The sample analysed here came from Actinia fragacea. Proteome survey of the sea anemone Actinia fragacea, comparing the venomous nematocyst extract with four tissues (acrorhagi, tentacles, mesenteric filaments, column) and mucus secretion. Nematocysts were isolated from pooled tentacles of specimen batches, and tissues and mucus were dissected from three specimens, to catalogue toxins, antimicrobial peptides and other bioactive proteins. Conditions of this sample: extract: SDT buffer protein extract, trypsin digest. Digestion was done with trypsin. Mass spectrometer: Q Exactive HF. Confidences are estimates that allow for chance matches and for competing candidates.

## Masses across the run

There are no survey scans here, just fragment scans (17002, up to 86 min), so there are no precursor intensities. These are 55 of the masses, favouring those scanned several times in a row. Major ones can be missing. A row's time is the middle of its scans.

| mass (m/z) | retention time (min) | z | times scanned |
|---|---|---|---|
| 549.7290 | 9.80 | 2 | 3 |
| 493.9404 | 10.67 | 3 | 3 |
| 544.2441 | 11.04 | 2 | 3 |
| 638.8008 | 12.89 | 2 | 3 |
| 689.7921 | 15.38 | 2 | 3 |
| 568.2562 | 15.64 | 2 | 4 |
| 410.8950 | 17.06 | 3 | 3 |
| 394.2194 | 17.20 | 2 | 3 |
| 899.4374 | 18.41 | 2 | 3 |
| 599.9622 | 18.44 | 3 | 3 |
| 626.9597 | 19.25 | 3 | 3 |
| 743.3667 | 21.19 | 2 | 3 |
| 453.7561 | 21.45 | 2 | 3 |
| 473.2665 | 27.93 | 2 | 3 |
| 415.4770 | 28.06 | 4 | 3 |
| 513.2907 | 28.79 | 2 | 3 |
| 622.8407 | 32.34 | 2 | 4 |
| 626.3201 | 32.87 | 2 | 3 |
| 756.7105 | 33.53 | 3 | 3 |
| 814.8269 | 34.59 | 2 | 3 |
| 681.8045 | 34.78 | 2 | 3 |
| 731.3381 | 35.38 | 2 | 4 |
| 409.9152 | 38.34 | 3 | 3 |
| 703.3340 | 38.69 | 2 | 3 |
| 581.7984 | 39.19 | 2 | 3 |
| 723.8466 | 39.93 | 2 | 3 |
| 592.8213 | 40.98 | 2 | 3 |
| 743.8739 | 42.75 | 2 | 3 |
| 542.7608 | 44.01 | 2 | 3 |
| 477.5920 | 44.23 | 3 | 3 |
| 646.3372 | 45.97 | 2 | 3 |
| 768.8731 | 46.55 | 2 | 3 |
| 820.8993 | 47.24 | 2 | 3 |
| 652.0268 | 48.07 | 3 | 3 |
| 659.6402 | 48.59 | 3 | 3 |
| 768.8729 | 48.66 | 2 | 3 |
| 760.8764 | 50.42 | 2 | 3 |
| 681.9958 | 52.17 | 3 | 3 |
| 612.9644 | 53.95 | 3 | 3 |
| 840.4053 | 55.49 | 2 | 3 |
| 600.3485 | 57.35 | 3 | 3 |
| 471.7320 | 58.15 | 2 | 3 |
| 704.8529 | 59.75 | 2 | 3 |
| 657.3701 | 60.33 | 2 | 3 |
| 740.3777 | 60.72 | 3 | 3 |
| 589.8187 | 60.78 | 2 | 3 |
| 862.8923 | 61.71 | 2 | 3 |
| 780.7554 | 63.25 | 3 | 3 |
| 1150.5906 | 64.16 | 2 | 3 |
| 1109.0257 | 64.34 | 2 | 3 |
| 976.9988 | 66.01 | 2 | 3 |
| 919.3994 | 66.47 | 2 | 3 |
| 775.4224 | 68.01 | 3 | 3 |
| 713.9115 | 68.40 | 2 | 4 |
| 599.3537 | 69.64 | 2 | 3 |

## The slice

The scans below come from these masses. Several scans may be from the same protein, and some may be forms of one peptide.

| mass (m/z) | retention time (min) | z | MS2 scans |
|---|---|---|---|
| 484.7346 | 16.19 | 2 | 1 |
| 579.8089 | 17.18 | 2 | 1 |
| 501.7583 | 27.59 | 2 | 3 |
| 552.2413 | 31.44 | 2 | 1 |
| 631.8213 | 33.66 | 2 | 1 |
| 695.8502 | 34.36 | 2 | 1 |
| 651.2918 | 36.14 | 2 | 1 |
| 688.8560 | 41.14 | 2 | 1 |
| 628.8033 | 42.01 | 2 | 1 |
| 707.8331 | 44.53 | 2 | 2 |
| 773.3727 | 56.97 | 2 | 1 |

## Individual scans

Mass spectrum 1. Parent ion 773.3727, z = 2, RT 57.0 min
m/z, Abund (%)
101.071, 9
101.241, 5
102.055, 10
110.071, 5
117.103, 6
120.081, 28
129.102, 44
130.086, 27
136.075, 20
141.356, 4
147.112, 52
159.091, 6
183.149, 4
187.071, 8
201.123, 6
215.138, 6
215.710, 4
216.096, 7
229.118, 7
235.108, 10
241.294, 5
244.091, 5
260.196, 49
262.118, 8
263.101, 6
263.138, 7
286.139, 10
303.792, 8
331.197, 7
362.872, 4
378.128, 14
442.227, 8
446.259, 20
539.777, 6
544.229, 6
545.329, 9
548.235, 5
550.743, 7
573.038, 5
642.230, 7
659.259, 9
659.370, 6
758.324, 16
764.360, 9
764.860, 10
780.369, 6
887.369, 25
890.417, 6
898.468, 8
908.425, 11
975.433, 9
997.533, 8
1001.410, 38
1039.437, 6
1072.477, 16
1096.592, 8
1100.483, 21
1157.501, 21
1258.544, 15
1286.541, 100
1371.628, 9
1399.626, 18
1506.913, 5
Annotation:
147.112: y1 +K
260.196: y2 +L
446.259: y4 +GE
545.329: y5 +V
659.370: y6 +N
544.229: b4
659.259: b5 +D
758.324: b6 +V
887.369: b7 +E
1001.410: b8 +N
1100.483: b9 +V
550.743: b9++
1157.501: b10 +G
1286.541: b11 +E
1399.626: b12 +L
129.102: y1-H2O
130.086: y1-NH3
642.230: b5-NH3
1072.477: a9
1258.544: a11
1371.628: a12
764.360: p-H2O++
764.860: p-NH3++
187.071: internal GE
201.123: internal VE-CO
216.096: internal EN-CO
229.118: internal VE
244.091: internal EN
286.139: internal VGE
442.227: internal VENV
102.055: imm E
120.081: imm F
Match: C(pyrocam)PFRDVENVGELK (70%) / anything else (30%)
Protein: Uncharacterized protein LOC116290938 (LOC116290938, A0A6P8HMQ5, Actinia tenebrosa), if the peptide is right

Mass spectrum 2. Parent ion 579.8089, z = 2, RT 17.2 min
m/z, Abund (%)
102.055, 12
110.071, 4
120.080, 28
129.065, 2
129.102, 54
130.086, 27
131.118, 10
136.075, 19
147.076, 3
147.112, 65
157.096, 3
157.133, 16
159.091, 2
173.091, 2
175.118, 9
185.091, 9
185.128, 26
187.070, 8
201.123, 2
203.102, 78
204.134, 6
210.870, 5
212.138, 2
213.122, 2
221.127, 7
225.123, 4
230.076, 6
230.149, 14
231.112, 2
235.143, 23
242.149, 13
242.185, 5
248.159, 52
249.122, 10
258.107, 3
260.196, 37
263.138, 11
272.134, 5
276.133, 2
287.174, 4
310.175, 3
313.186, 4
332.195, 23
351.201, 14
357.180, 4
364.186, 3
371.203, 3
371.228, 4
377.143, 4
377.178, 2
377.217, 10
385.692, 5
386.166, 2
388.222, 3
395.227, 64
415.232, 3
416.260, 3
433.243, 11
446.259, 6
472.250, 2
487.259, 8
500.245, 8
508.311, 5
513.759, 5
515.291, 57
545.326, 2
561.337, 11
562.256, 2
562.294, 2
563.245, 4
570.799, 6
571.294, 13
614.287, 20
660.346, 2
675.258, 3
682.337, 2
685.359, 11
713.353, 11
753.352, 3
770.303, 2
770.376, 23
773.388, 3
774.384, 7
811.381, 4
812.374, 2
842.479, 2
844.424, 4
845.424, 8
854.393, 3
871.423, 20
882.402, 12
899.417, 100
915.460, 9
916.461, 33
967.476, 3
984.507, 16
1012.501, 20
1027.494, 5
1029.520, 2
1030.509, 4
Annotation:
147.112: y1 +K
260.196: y2 +L
446.259: y4 +GE
545.326: y5 +V
272.134: b2 +RD
371.203: b3 +V
500.245: b4 +E
614.287: b5 +N
713.353: b6 +V
357.180: b6++
770.376: b7 +G
385.692: b7++
899.417: b8 +E
1012.501: b9 +L
129.102: y1-H2O
130.086: y1-NH3
242.185: y2-H2O
371.228: y3-H2O
753.352: b7-NH3
377.178: b7-NH3++
472.250: a4
685.359: a6
871.423: a8
984.507: a9
570.799: p-H2O++
571.294: p-NH3++
102.055: imm E
Match: RDVENVGELK (99%)
Protein: Uncharacterized protein LOC116290938 (LOC116290938, A0A6P8HMQ5, Actinia tenebrosa)

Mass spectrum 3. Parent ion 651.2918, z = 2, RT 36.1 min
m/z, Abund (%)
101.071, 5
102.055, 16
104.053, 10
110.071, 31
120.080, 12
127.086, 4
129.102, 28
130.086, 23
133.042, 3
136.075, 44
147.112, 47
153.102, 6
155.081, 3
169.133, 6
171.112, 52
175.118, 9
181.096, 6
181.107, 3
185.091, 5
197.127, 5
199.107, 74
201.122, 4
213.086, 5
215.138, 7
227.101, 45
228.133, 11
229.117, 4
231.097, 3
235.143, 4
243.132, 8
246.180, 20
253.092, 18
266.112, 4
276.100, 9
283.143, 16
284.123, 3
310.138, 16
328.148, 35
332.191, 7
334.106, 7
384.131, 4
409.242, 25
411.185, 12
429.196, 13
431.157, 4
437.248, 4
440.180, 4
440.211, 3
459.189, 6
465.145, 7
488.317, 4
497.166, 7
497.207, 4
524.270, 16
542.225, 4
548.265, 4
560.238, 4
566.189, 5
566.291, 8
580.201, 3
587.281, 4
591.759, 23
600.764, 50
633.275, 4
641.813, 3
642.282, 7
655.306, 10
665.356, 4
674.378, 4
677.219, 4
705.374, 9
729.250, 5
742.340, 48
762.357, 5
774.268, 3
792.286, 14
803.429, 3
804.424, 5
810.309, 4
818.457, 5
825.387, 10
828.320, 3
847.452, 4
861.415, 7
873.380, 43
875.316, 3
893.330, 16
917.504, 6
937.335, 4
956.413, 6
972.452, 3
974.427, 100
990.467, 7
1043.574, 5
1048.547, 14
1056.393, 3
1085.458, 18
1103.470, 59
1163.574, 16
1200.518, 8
Annotation:
147.112: y1 +K
246.180: y2 +V
409.242: y3 +Y
524.270: y4 +D
655.306: y5 +M
742.340: y6 +S
873.380: y7 +M
974.427: y8 +T
1103.470: y9 +E
1200.518: y10 +P
600.764: y10++
199.107: b2 +TP
328.148: b3 +E
429.196: b4 +T
560.238: b5 +M
893.330: b8 +SMD
1056.393: b9 +Y
129.102: y1-H2O
130.086: y1-NH3
956.413: y8-H2O
1085.458: y9-H2O
591.759: y10-H2O++
181.096: b2-H2O
310.138: b3-H2O
411.185: b4-H2O
542.225: b5-H2O
875.316: b8-H2O
171.112: a2
642.282: p-H2O++
213.086: internal ET-H2O
227.101: internal PE
231.097: internal ET
334.106: internal SMD
459.189: internal PETM
465.145: internal MSMD
497.166: internal SMDY
102.055: imm E
104.053: imm M
136.075: imm Y
Match: TPETMSMDYVK (99%)
Protein: Uncharacterized protein LOC116290938 (LOC116290938, A0A6P8HMQ5, Actinia tenebrosa)

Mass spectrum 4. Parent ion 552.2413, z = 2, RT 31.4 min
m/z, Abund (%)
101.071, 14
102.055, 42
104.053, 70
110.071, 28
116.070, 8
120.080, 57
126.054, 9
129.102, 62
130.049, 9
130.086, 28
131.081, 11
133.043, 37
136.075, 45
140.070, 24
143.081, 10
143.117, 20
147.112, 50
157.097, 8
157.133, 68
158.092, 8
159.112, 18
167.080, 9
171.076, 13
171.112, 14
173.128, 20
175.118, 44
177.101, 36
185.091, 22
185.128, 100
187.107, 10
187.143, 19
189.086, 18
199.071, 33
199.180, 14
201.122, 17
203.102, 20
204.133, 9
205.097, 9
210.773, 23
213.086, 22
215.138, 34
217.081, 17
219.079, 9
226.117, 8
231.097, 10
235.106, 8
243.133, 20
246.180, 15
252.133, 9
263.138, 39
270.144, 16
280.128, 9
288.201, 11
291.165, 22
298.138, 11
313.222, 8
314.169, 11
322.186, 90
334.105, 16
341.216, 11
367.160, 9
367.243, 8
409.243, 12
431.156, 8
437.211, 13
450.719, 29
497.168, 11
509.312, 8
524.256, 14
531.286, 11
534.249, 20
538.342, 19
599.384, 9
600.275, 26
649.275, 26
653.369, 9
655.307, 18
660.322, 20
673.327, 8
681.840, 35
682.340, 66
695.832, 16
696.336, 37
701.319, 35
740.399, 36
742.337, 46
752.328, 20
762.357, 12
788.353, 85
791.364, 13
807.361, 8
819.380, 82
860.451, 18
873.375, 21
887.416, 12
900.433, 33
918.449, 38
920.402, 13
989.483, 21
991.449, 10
Relative to scan 3, this peptide measures about 198.10 Da lighter. Recurring here: that scan's y1, y2, y3, y5, y6 and y7. Moved by the same mass: scan 3's b4 to 231.097 (b2 here).
Annotation:
147.112: y1 +K
246.180: y2 +V
409.243: y3 +Y
655.307: y5 +MD
742.337: y6 +S
873.375: y7 +M
231.097: b2 +ET
129.102: y1-H2O
130.086: y1-NH3
213.086: b2-H2O
431.156: b4-H2O
102.055: a1
203.102: a2
104.053: imm M
136.075: imm Y
Match: ETMSMDYVK (90%)
Protein: Uncharacterized protein LOC116290938 (LOC116290938, A0A6P8HMQ5, Actinia tenebrosa)

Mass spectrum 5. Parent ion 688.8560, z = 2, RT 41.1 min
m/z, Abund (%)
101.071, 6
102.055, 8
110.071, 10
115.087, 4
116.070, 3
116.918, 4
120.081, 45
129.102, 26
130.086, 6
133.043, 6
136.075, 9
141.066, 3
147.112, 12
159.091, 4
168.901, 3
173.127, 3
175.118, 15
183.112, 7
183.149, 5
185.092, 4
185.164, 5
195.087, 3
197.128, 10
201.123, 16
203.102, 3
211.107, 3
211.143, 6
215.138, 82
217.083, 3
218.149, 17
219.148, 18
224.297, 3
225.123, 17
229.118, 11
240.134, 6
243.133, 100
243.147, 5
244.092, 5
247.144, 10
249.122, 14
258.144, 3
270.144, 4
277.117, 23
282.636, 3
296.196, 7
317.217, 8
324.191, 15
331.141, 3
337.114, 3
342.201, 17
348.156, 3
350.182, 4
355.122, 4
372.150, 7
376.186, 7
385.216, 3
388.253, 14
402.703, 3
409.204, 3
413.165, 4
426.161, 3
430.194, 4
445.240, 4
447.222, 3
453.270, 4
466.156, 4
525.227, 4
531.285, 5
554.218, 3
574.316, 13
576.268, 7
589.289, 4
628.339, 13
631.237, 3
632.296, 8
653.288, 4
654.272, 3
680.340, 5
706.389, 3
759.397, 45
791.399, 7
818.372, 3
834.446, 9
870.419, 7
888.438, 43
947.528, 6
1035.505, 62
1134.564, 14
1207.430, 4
Annotation:
147.112: y1 +K
218.149: y2 +A
317.217: y3 +V
388.253: y4 +A
574.316: y6 +GE
759.397: y8 +AN
888.438: y9 +E
1035.505: y10 +F
1134.564: y11 +V
243.133: b2 +EL
342.201: b3 +V
129.102: y1-H2O
130.086: y1-NH3
201.123: y2-NH3
870.419: y9-H2O
225.123: b2-H2O
324.191: b3-H2O
102.055: a1
215.138: a2
680.340: p-NH3++
219.148: internal VF-CO
247.144: internal VF
249.122: internal FE-CO
277.117: internal FE
348.156: internal FEA
372.150: internal EANG
376.186: internal VFE
447.222: internal VFEA
120.081: imm F
Match: ELVFEANGEAVAK (99%)
Protein: Uncharacterized protein LOC116290938 (LOC116290938, A0A6P8HMQ5, Actinia tenebrosa)

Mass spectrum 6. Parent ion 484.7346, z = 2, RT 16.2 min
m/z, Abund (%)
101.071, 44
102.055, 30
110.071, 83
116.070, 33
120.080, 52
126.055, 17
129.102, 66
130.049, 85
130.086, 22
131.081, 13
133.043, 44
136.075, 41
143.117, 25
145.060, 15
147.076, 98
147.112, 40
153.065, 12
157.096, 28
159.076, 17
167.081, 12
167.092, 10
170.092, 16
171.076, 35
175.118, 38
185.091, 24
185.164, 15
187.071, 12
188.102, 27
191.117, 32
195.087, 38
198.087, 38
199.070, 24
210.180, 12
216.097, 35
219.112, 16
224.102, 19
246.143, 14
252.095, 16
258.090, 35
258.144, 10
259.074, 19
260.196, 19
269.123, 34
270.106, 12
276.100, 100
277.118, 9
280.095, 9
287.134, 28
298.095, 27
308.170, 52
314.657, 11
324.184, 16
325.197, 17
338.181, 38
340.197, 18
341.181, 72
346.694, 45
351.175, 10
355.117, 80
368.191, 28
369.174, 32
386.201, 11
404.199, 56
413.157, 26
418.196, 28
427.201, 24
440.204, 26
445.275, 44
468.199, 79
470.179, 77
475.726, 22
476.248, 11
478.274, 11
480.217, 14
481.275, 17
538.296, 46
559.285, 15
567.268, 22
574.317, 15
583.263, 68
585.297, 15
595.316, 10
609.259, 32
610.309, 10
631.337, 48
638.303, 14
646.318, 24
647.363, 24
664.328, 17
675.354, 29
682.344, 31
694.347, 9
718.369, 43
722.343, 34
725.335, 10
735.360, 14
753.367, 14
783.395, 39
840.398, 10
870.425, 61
Annotation:
116.070: y1 +P
276.100: y2 +C(cam)
413.157: y3 +H
470.179: y4 +G
583.263: y5 +I
753.367: y7 +AV
840.398: y8 +S
216.097: b2 +QS
287.134: b3 +A
386.201: b4 +V
427.201: b8++
258.090: y2-H2O
198.087: b2-H2O
199.070: b2-NH3
269.123: b3-H2O
270.106: b3-NH3
368.191: b4-H2O
369.174: b4-NH3
481.275: b5-H2O
538.296: b6-H2O
675.354: b7-H2O
338.181: b7-H2O++
418.196: b8-H2O++
101.071: a1
188.102: a2
475.726: p-H2O++
258.144: internal SAV
308.170: internal IGH
355.117: internal GHC(cam)
468.199: internal IGHC(cam)
110.071: imm H
133.043: imm C(cam)
Match: QSAVIGHC(cam)P (99%)
Protein: Uncharacterized protein LOC116290938 (LOC116290938, A0A6P8HMQ5, Actinia tenebrosa)

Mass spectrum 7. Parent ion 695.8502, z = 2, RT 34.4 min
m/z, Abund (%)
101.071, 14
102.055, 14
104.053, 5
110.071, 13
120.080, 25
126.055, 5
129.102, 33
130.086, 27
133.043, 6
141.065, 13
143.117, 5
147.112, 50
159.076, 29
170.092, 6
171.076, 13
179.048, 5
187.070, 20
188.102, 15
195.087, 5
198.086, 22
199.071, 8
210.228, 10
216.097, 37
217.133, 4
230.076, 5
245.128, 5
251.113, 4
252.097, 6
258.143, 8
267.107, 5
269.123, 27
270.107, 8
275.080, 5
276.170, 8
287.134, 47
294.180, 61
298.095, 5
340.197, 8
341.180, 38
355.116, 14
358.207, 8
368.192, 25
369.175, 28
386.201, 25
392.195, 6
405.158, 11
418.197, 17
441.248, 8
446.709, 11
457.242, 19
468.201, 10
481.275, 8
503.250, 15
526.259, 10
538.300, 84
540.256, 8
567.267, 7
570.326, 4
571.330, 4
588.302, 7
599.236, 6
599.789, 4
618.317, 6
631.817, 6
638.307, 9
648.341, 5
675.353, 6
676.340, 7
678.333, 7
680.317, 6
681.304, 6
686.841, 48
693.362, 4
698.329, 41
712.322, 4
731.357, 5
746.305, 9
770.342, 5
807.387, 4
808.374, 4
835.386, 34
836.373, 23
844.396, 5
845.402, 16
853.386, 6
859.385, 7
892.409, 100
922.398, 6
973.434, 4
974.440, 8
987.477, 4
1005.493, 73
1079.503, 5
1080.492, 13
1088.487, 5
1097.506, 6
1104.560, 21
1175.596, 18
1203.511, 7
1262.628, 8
Relative to scan 6, the neutral mass is about 422.23 Da heavier. The peaks in common include that scan's b2, b3 and b4. Moved by the same mass: scan 6's y1 to 538.300 (y4 here), y2 to 698.329 (y5 here), y3 to 835.386 (y6 here), y4 to 892.409 (y7 here), y5 to 1005.493 (y8 here).
Annotation:
147.112: y1 +K
294.180: y2 +F
441.248: y3 +F
538.300: y4 +P
698.329: y5 +C(cam)
835.386: y6 +H
418.197: y6++
892.409: y7 +G
446.709: y7++
1005.493: y8 +I
503.250: y8++
1104.560: y9 +V
1175.596: y10 +A
588.302: y10++
1262.628: y11 +S
631.817: y11++
216.097: b2 +QS
287.134: b3 +A
386.201: b4 +V
693.362: b7 +IGH
853.386: b8 +C(cam)
1097.506: b10 +PF
129.102: y1-H2O
130.086: y1-NH3
276.170: y2-H2O
681.304: y5-NH3
198.086: b2-H2O
199.071: b2-NH3
269.123: b3-H2O
270.107: b3-NH3
368.192: b4-H2O
369.175: b4-NH3
481.275: b5-H2O
675.353: b7-H2O
676.340: b7-NH3
836.373: b8-NH3
1079.503: b10-H2O
1080.492: b10-NH3
540.256: b10-H2O++
101.071: a1
188.102: a2
358.207: a4
686.841: p-H2O++
141.065: internal SA-H2O
159.076: internal SA
195.087: internal GH
217.133: internal PF-CO
245.128: internal PF
258.143: internal SAV
298.095: internal HC(cam)
355.116: internal GHC(cam)
392.195: internal PFF
405.158: internal C(cam)PF
468.201: internal IGHC(cam)
110.071: imm H
120.080: imm F
133.043: imm C(cam)
Match: QSAVIGHC(cam)PFFK (99%)
Protein: Uncharacterized protein LOC116290938 (LOC116290938, A0A6P8HMQ5, Actinia tenebrosa)

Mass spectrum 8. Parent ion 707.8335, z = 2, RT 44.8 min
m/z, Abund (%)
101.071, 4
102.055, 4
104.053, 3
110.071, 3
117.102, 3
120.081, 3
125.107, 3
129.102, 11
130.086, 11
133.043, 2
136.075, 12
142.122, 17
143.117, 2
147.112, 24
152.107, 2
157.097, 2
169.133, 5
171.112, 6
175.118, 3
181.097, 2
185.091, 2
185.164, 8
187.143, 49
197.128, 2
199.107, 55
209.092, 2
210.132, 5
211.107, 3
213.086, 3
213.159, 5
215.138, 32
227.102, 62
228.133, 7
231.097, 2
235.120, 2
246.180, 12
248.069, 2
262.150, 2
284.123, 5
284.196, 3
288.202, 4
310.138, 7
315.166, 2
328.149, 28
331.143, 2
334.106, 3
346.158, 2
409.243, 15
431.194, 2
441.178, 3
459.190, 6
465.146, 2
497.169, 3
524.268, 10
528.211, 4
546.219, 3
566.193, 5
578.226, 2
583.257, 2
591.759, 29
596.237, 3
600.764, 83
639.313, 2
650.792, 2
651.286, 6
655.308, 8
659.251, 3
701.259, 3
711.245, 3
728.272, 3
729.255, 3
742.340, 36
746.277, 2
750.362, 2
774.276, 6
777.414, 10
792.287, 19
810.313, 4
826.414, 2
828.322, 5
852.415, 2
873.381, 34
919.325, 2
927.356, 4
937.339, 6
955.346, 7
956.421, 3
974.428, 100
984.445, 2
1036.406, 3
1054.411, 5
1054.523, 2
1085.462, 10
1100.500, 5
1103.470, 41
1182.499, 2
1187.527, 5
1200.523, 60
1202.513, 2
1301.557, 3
Relative to scan 3, this peptide measures about 113.08 Da heavier. Recurring here: that scan's y4, y5, y6, y7, y8, y9, y10 and y10++.
Annotation:
147.112: y1 +K
246.180: y2 +V
409.243: y3 +Y
524.268: y4 +D
655.308: y5 +M
742.340: y6 +S
873.381: y7 +M
974.428: y8 +T
1103.470: y9 +E
1200.523: y10 +P
600.764: y10++
651.286: y11++ +T
215.138: b2 +IT
129.102: y1-H2O
130.086: y1-NH3
956.421: y8-H2O
1085.462: y9-H2O
591.759: y10-H2O++
197.128: b2-H2O
187.143: a2
284.196: a3
171.112: internal TP-CO
181.097: internal TP-H2O
199.107: internal TP
209.092: internal PE-H2O
213.086: internal ET-H2O
227.102: internal PE
231.097: internal ET
310.138: internal TPE-H2O
328.149: internal TPE
334.106: internal SMD
459.190: internal PETM
465.146: internal MSMD
497.169: internal SMDY
546.219: internal PETMS
102.055: imm E
104.053: imm M
136.075: imm Y
Match: ITPETMSMDYVK (99%)
Protein: Uncharacterized protein LOC116290938 (LOC116290938, A0A6P8HMQ5, Actinia tenebrosa)

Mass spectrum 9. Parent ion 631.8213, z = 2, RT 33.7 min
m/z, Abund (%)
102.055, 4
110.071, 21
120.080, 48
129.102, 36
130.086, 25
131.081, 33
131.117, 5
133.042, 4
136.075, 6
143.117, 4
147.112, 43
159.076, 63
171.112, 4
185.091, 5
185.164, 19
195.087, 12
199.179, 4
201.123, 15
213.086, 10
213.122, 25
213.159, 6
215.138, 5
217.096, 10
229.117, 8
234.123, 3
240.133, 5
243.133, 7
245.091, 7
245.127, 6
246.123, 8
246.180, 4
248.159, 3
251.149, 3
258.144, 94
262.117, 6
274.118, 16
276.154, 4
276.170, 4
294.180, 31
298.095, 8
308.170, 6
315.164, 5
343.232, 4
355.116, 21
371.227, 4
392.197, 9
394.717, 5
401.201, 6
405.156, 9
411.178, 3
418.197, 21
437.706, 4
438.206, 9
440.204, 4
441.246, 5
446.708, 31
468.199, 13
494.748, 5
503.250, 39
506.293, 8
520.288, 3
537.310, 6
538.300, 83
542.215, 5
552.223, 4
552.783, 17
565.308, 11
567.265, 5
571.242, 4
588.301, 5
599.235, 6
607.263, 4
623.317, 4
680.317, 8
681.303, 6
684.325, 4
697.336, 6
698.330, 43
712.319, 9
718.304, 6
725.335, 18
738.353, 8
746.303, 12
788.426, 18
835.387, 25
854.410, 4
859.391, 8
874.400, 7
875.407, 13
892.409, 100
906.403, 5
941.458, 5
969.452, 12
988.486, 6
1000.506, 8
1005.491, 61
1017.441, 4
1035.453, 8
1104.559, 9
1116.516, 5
Compared with scan 7, this peptide measures about 128.06 Da lighter. Recurring here: that scan's y6, y6++, y7, y7++, y8, y8++, y9 and y10++. Moved by the same mass: scan 7's b3 to 159.076 (b2 here), b4 to 258.144 (b3 here), b7 to 565.308 (b6 here), b8 to 725.335 (b7 here), b10 to 969.452 (b9 here).
Annotation:
147.112: y1 +K
294.180: y2 +F
441.246: y3 +F
538.300: y4 +P
698.330: y5 +C(cam)
835.387: y6 +H
418.197: y6++
892.409: y7 +G
446.708: y7++
1005.491: y8 +I
503.250: y8++
1104.559: y9 +V
552.783: y9++
588.301: y10++ +A
159.076: b2 +SA
258.144: b3 +V
371.227: b4 +I
565.308: b6 +GH
725.335: b7 +C(cam)
969.452: b9 +PF
1116.516: b10 +F
129.102: y1-H2O
130.086: y1-NH3
276.170: y2-H2O
520.288: y4-H2O
681.303: y5-NH3
240.133: b3-H2O
131.081: a2
343.232: a4
537.310: a6
941.458: a9
143.117: internal AV-CO
171.112: internal AV
185.164: internal VI-CO
195.087: internal GH
213.159: internal VI
245.127: internal PF
298.095: internal HC(cam)
308.170: internal IGH
355.116: internal GHC(cam)
392.197: internal PFF
405.156: internal C(cam)PF
468.199: internal IGHC(cam)
542.215: internal HC(cam)PF
552.223: internal C(cam)PFF
110.071: imm H
120.080: imm F
133.042: imm C(cam)
Match: SAVIGHC(cam)PFFK (99%)
Protein: Uncharacterized protein LOC116290938 (LOC116290938, A0A6P8HMQ5, Actinia tenebrosa)

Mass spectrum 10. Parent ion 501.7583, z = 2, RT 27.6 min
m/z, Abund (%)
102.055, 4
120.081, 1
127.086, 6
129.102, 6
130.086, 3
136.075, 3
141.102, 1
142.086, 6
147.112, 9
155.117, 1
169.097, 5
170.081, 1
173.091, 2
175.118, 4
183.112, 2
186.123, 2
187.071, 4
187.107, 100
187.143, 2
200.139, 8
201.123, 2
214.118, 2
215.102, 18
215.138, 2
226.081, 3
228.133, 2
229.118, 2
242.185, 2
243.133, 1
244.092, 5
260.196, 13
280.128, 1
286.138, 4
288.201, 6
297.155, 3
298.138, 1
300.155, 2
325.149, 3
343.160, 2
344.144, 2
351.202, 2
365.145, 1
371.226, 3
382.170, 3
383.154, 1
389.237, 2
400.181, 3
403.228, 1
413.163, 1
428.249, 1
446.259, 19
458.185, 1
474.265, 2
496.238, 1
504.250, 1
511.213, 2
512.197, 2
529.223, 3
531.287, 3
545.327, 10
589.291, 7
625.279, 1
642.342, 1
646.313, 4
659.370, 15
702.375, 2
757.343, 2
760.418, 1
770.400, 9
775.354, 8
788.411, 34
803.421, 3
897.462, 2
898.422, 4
Compared with scan 2, the neutral mass is about 156.10 Da lighter. Recurring here: scan 2's y1, y2, y4 and y5. Shifted by that mass: that scan's b3 to 215.102 (b2 here), b4 to 344.144 (b3 here), b5 to 458.185 (b4 here).
Annotation:
147.112: y1 +K
260.196: y2 +L
389.237: y3 +E
446.259: y4 +G
545.327: y5 +V
659.370: y6 +N
788.411: y7 +E
215.102: b2 +DV
344.144: b3 +E
458.185: b4 +N
129.102: y1-H2O
130.086: y1-NH3
242.185: y2-H2O
371.226: y3-H2O
428.249: y4-H2O
642.342: y6-NH3
770.400: y7-H2O
187.107: a2
186.123: internal NV-CO
187.071: internal GE
201.123: internal VE-CO
214.118: internal NV
215.138: internal EL-CO
226.081: internal EN-H2O
229.118: internal VE
243.133: internal EL
244.092: internal EN
286.138: internal VGE
300.155: internal GEL
325.149: internal VEN-H2O
343.160: internal VEN
400.181: internal ENVG
102.055: imm E
Match: DVENVGELK (99%)
Protein: Uncharacterized protein LOC116290938 (LOC116290938, A0A6P8HMQ5, Actinia tenebrosa)

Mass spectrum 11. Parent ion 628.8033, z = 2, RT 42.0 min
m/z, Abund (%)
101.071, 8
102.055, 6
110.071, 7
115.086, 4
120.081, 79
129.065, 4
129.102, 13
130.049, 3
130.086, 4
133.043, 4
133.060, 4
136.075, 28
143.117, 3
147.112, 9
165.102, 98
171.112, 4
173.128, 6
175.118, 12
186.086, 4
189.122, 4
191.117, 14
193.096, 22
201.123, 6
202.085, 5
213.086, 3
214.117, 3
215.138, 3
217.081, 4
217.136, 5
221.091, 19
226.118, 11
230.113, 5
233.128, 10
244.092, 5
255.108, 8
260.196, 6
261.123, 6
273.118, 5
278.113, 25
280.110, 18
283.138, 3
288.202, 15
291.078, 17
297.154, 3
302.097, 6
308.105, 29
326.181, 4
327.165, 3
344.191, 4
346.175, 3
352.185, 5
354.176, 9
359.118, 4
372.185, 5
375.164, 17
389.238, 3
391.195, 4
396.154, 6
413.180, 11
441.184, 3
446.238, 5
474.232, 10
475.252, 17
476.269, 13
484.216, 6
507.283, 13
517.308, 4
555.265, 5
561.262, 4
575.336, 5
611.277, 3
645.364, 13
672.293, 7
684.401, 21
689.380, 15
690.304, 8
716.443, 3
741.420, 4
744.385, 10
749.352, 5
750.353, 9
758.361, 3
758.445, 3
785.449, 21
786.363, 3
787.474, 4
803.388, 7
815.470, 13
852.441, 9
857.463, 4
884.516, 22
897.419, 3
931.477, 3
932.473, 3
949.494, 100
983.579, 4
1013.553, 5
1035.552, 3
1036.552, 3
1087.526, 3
Annotation:
147.112: y1 +K
260.196: y2 +L
389.238: y3 +E
476.269: y4 +S
575.336: y5 +V
689.380: y6 +N
852.441: y7 +Y
949.494: y8 +P
475.252: y8++
555.265: y9++ +C(cam)
308.105: b2 +FC(cam)
129.102: y1-H2O
130.086: y1-NH3
931.477: y8-H2O
932.473: y8-NH3
280.110: a2
375.164: internal PYN
474.232: internal PYNV
561.262: internal PYNVS
690.304: internal PYNVSE
102.055: imm E
120.081: imm F
133.043: imm C(cam)
136.075: imm Y
Match: FC(cam)PYNVSELK (99%)
Protein: Uncharacterized protein LOC116290938 (LOC116290938, A0A6P8HMQ5, Actinia tenebrosa)
Looks chimeric with: GYGYGLGAGALTR (2+, m/z 628.33): y1 175.118, b2 221.091, b3 278.113, y5 517.308, b6 611.277, y7 645.364, y8 758.445, y9 815.470, y11 1035.552

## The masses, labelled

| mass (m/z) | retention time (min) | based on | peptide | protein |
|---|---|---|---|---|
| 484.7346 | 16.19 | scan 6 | QSAVIGHC(cam)P | Uncharacterized protein LOC116290938 (A0A6P8HMQ5) |
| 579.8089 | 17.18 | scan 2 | RDVENVGELK | Uncharacterized protein LOC116290938 (A0A6P8HMQ5) |
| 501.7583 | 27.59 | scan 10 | DVENVGELK | Uncharacterized protein LOC116290938 (A0A6P8HMQ5) |
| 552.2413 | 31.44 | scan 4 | ETMSMDYVK | Uncharacterized protein LOC116290938 (A0A6P8HMQ5) |
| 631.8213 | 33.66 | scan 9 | SAVIGHC(cam)PFFK | Uncharacterized protein LOC116290938 (A0A6P8HMQ5) |
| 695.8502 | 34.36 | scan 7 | QSAVIGHC(cam)PFFK | Uncharacterized protein LOC116290938 (A0A6P8HMQ5) |
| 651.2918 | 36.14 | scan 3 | TPETMSMDYVK | Uncharacterized protein LOC116290938 (A0A6P8HMQ5) |
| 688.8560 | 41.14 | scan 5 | ELVFEANGEAVAK | Uncharacterized protein LOC116290938 (A0A6P8HMQ5) |
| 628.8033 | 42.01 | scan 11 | FC(cam)PYNVSELK | Uncharacterized protein LOC116290938 (A0A6P8HMQ5) |
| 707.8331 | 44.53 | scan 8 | ITPETMSMDYVK | Uncharacterized protein LOC116290938 (A0A6P8HMQ5) |
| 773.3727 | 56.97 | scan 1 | C(pyrocam)PFRDVENVGELK (uncertain) | Uncharacterized protein LOC116290938 (A0A6P8HMQ5), if the peptide is right |

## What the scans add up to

- Scans 2, 3, 4, 5, 6, 7, 8, 9, 10 and 11: 10 peptides of Uncharacterized protein LOC116290938 (LOC116290938, A0A6P8HMQ5, Actinia tenebrosa). These scans cover residues 362-371, 426-437, 529-541, 563-574 and 611-620 of its 676 residues. Scan 1 may belong here too.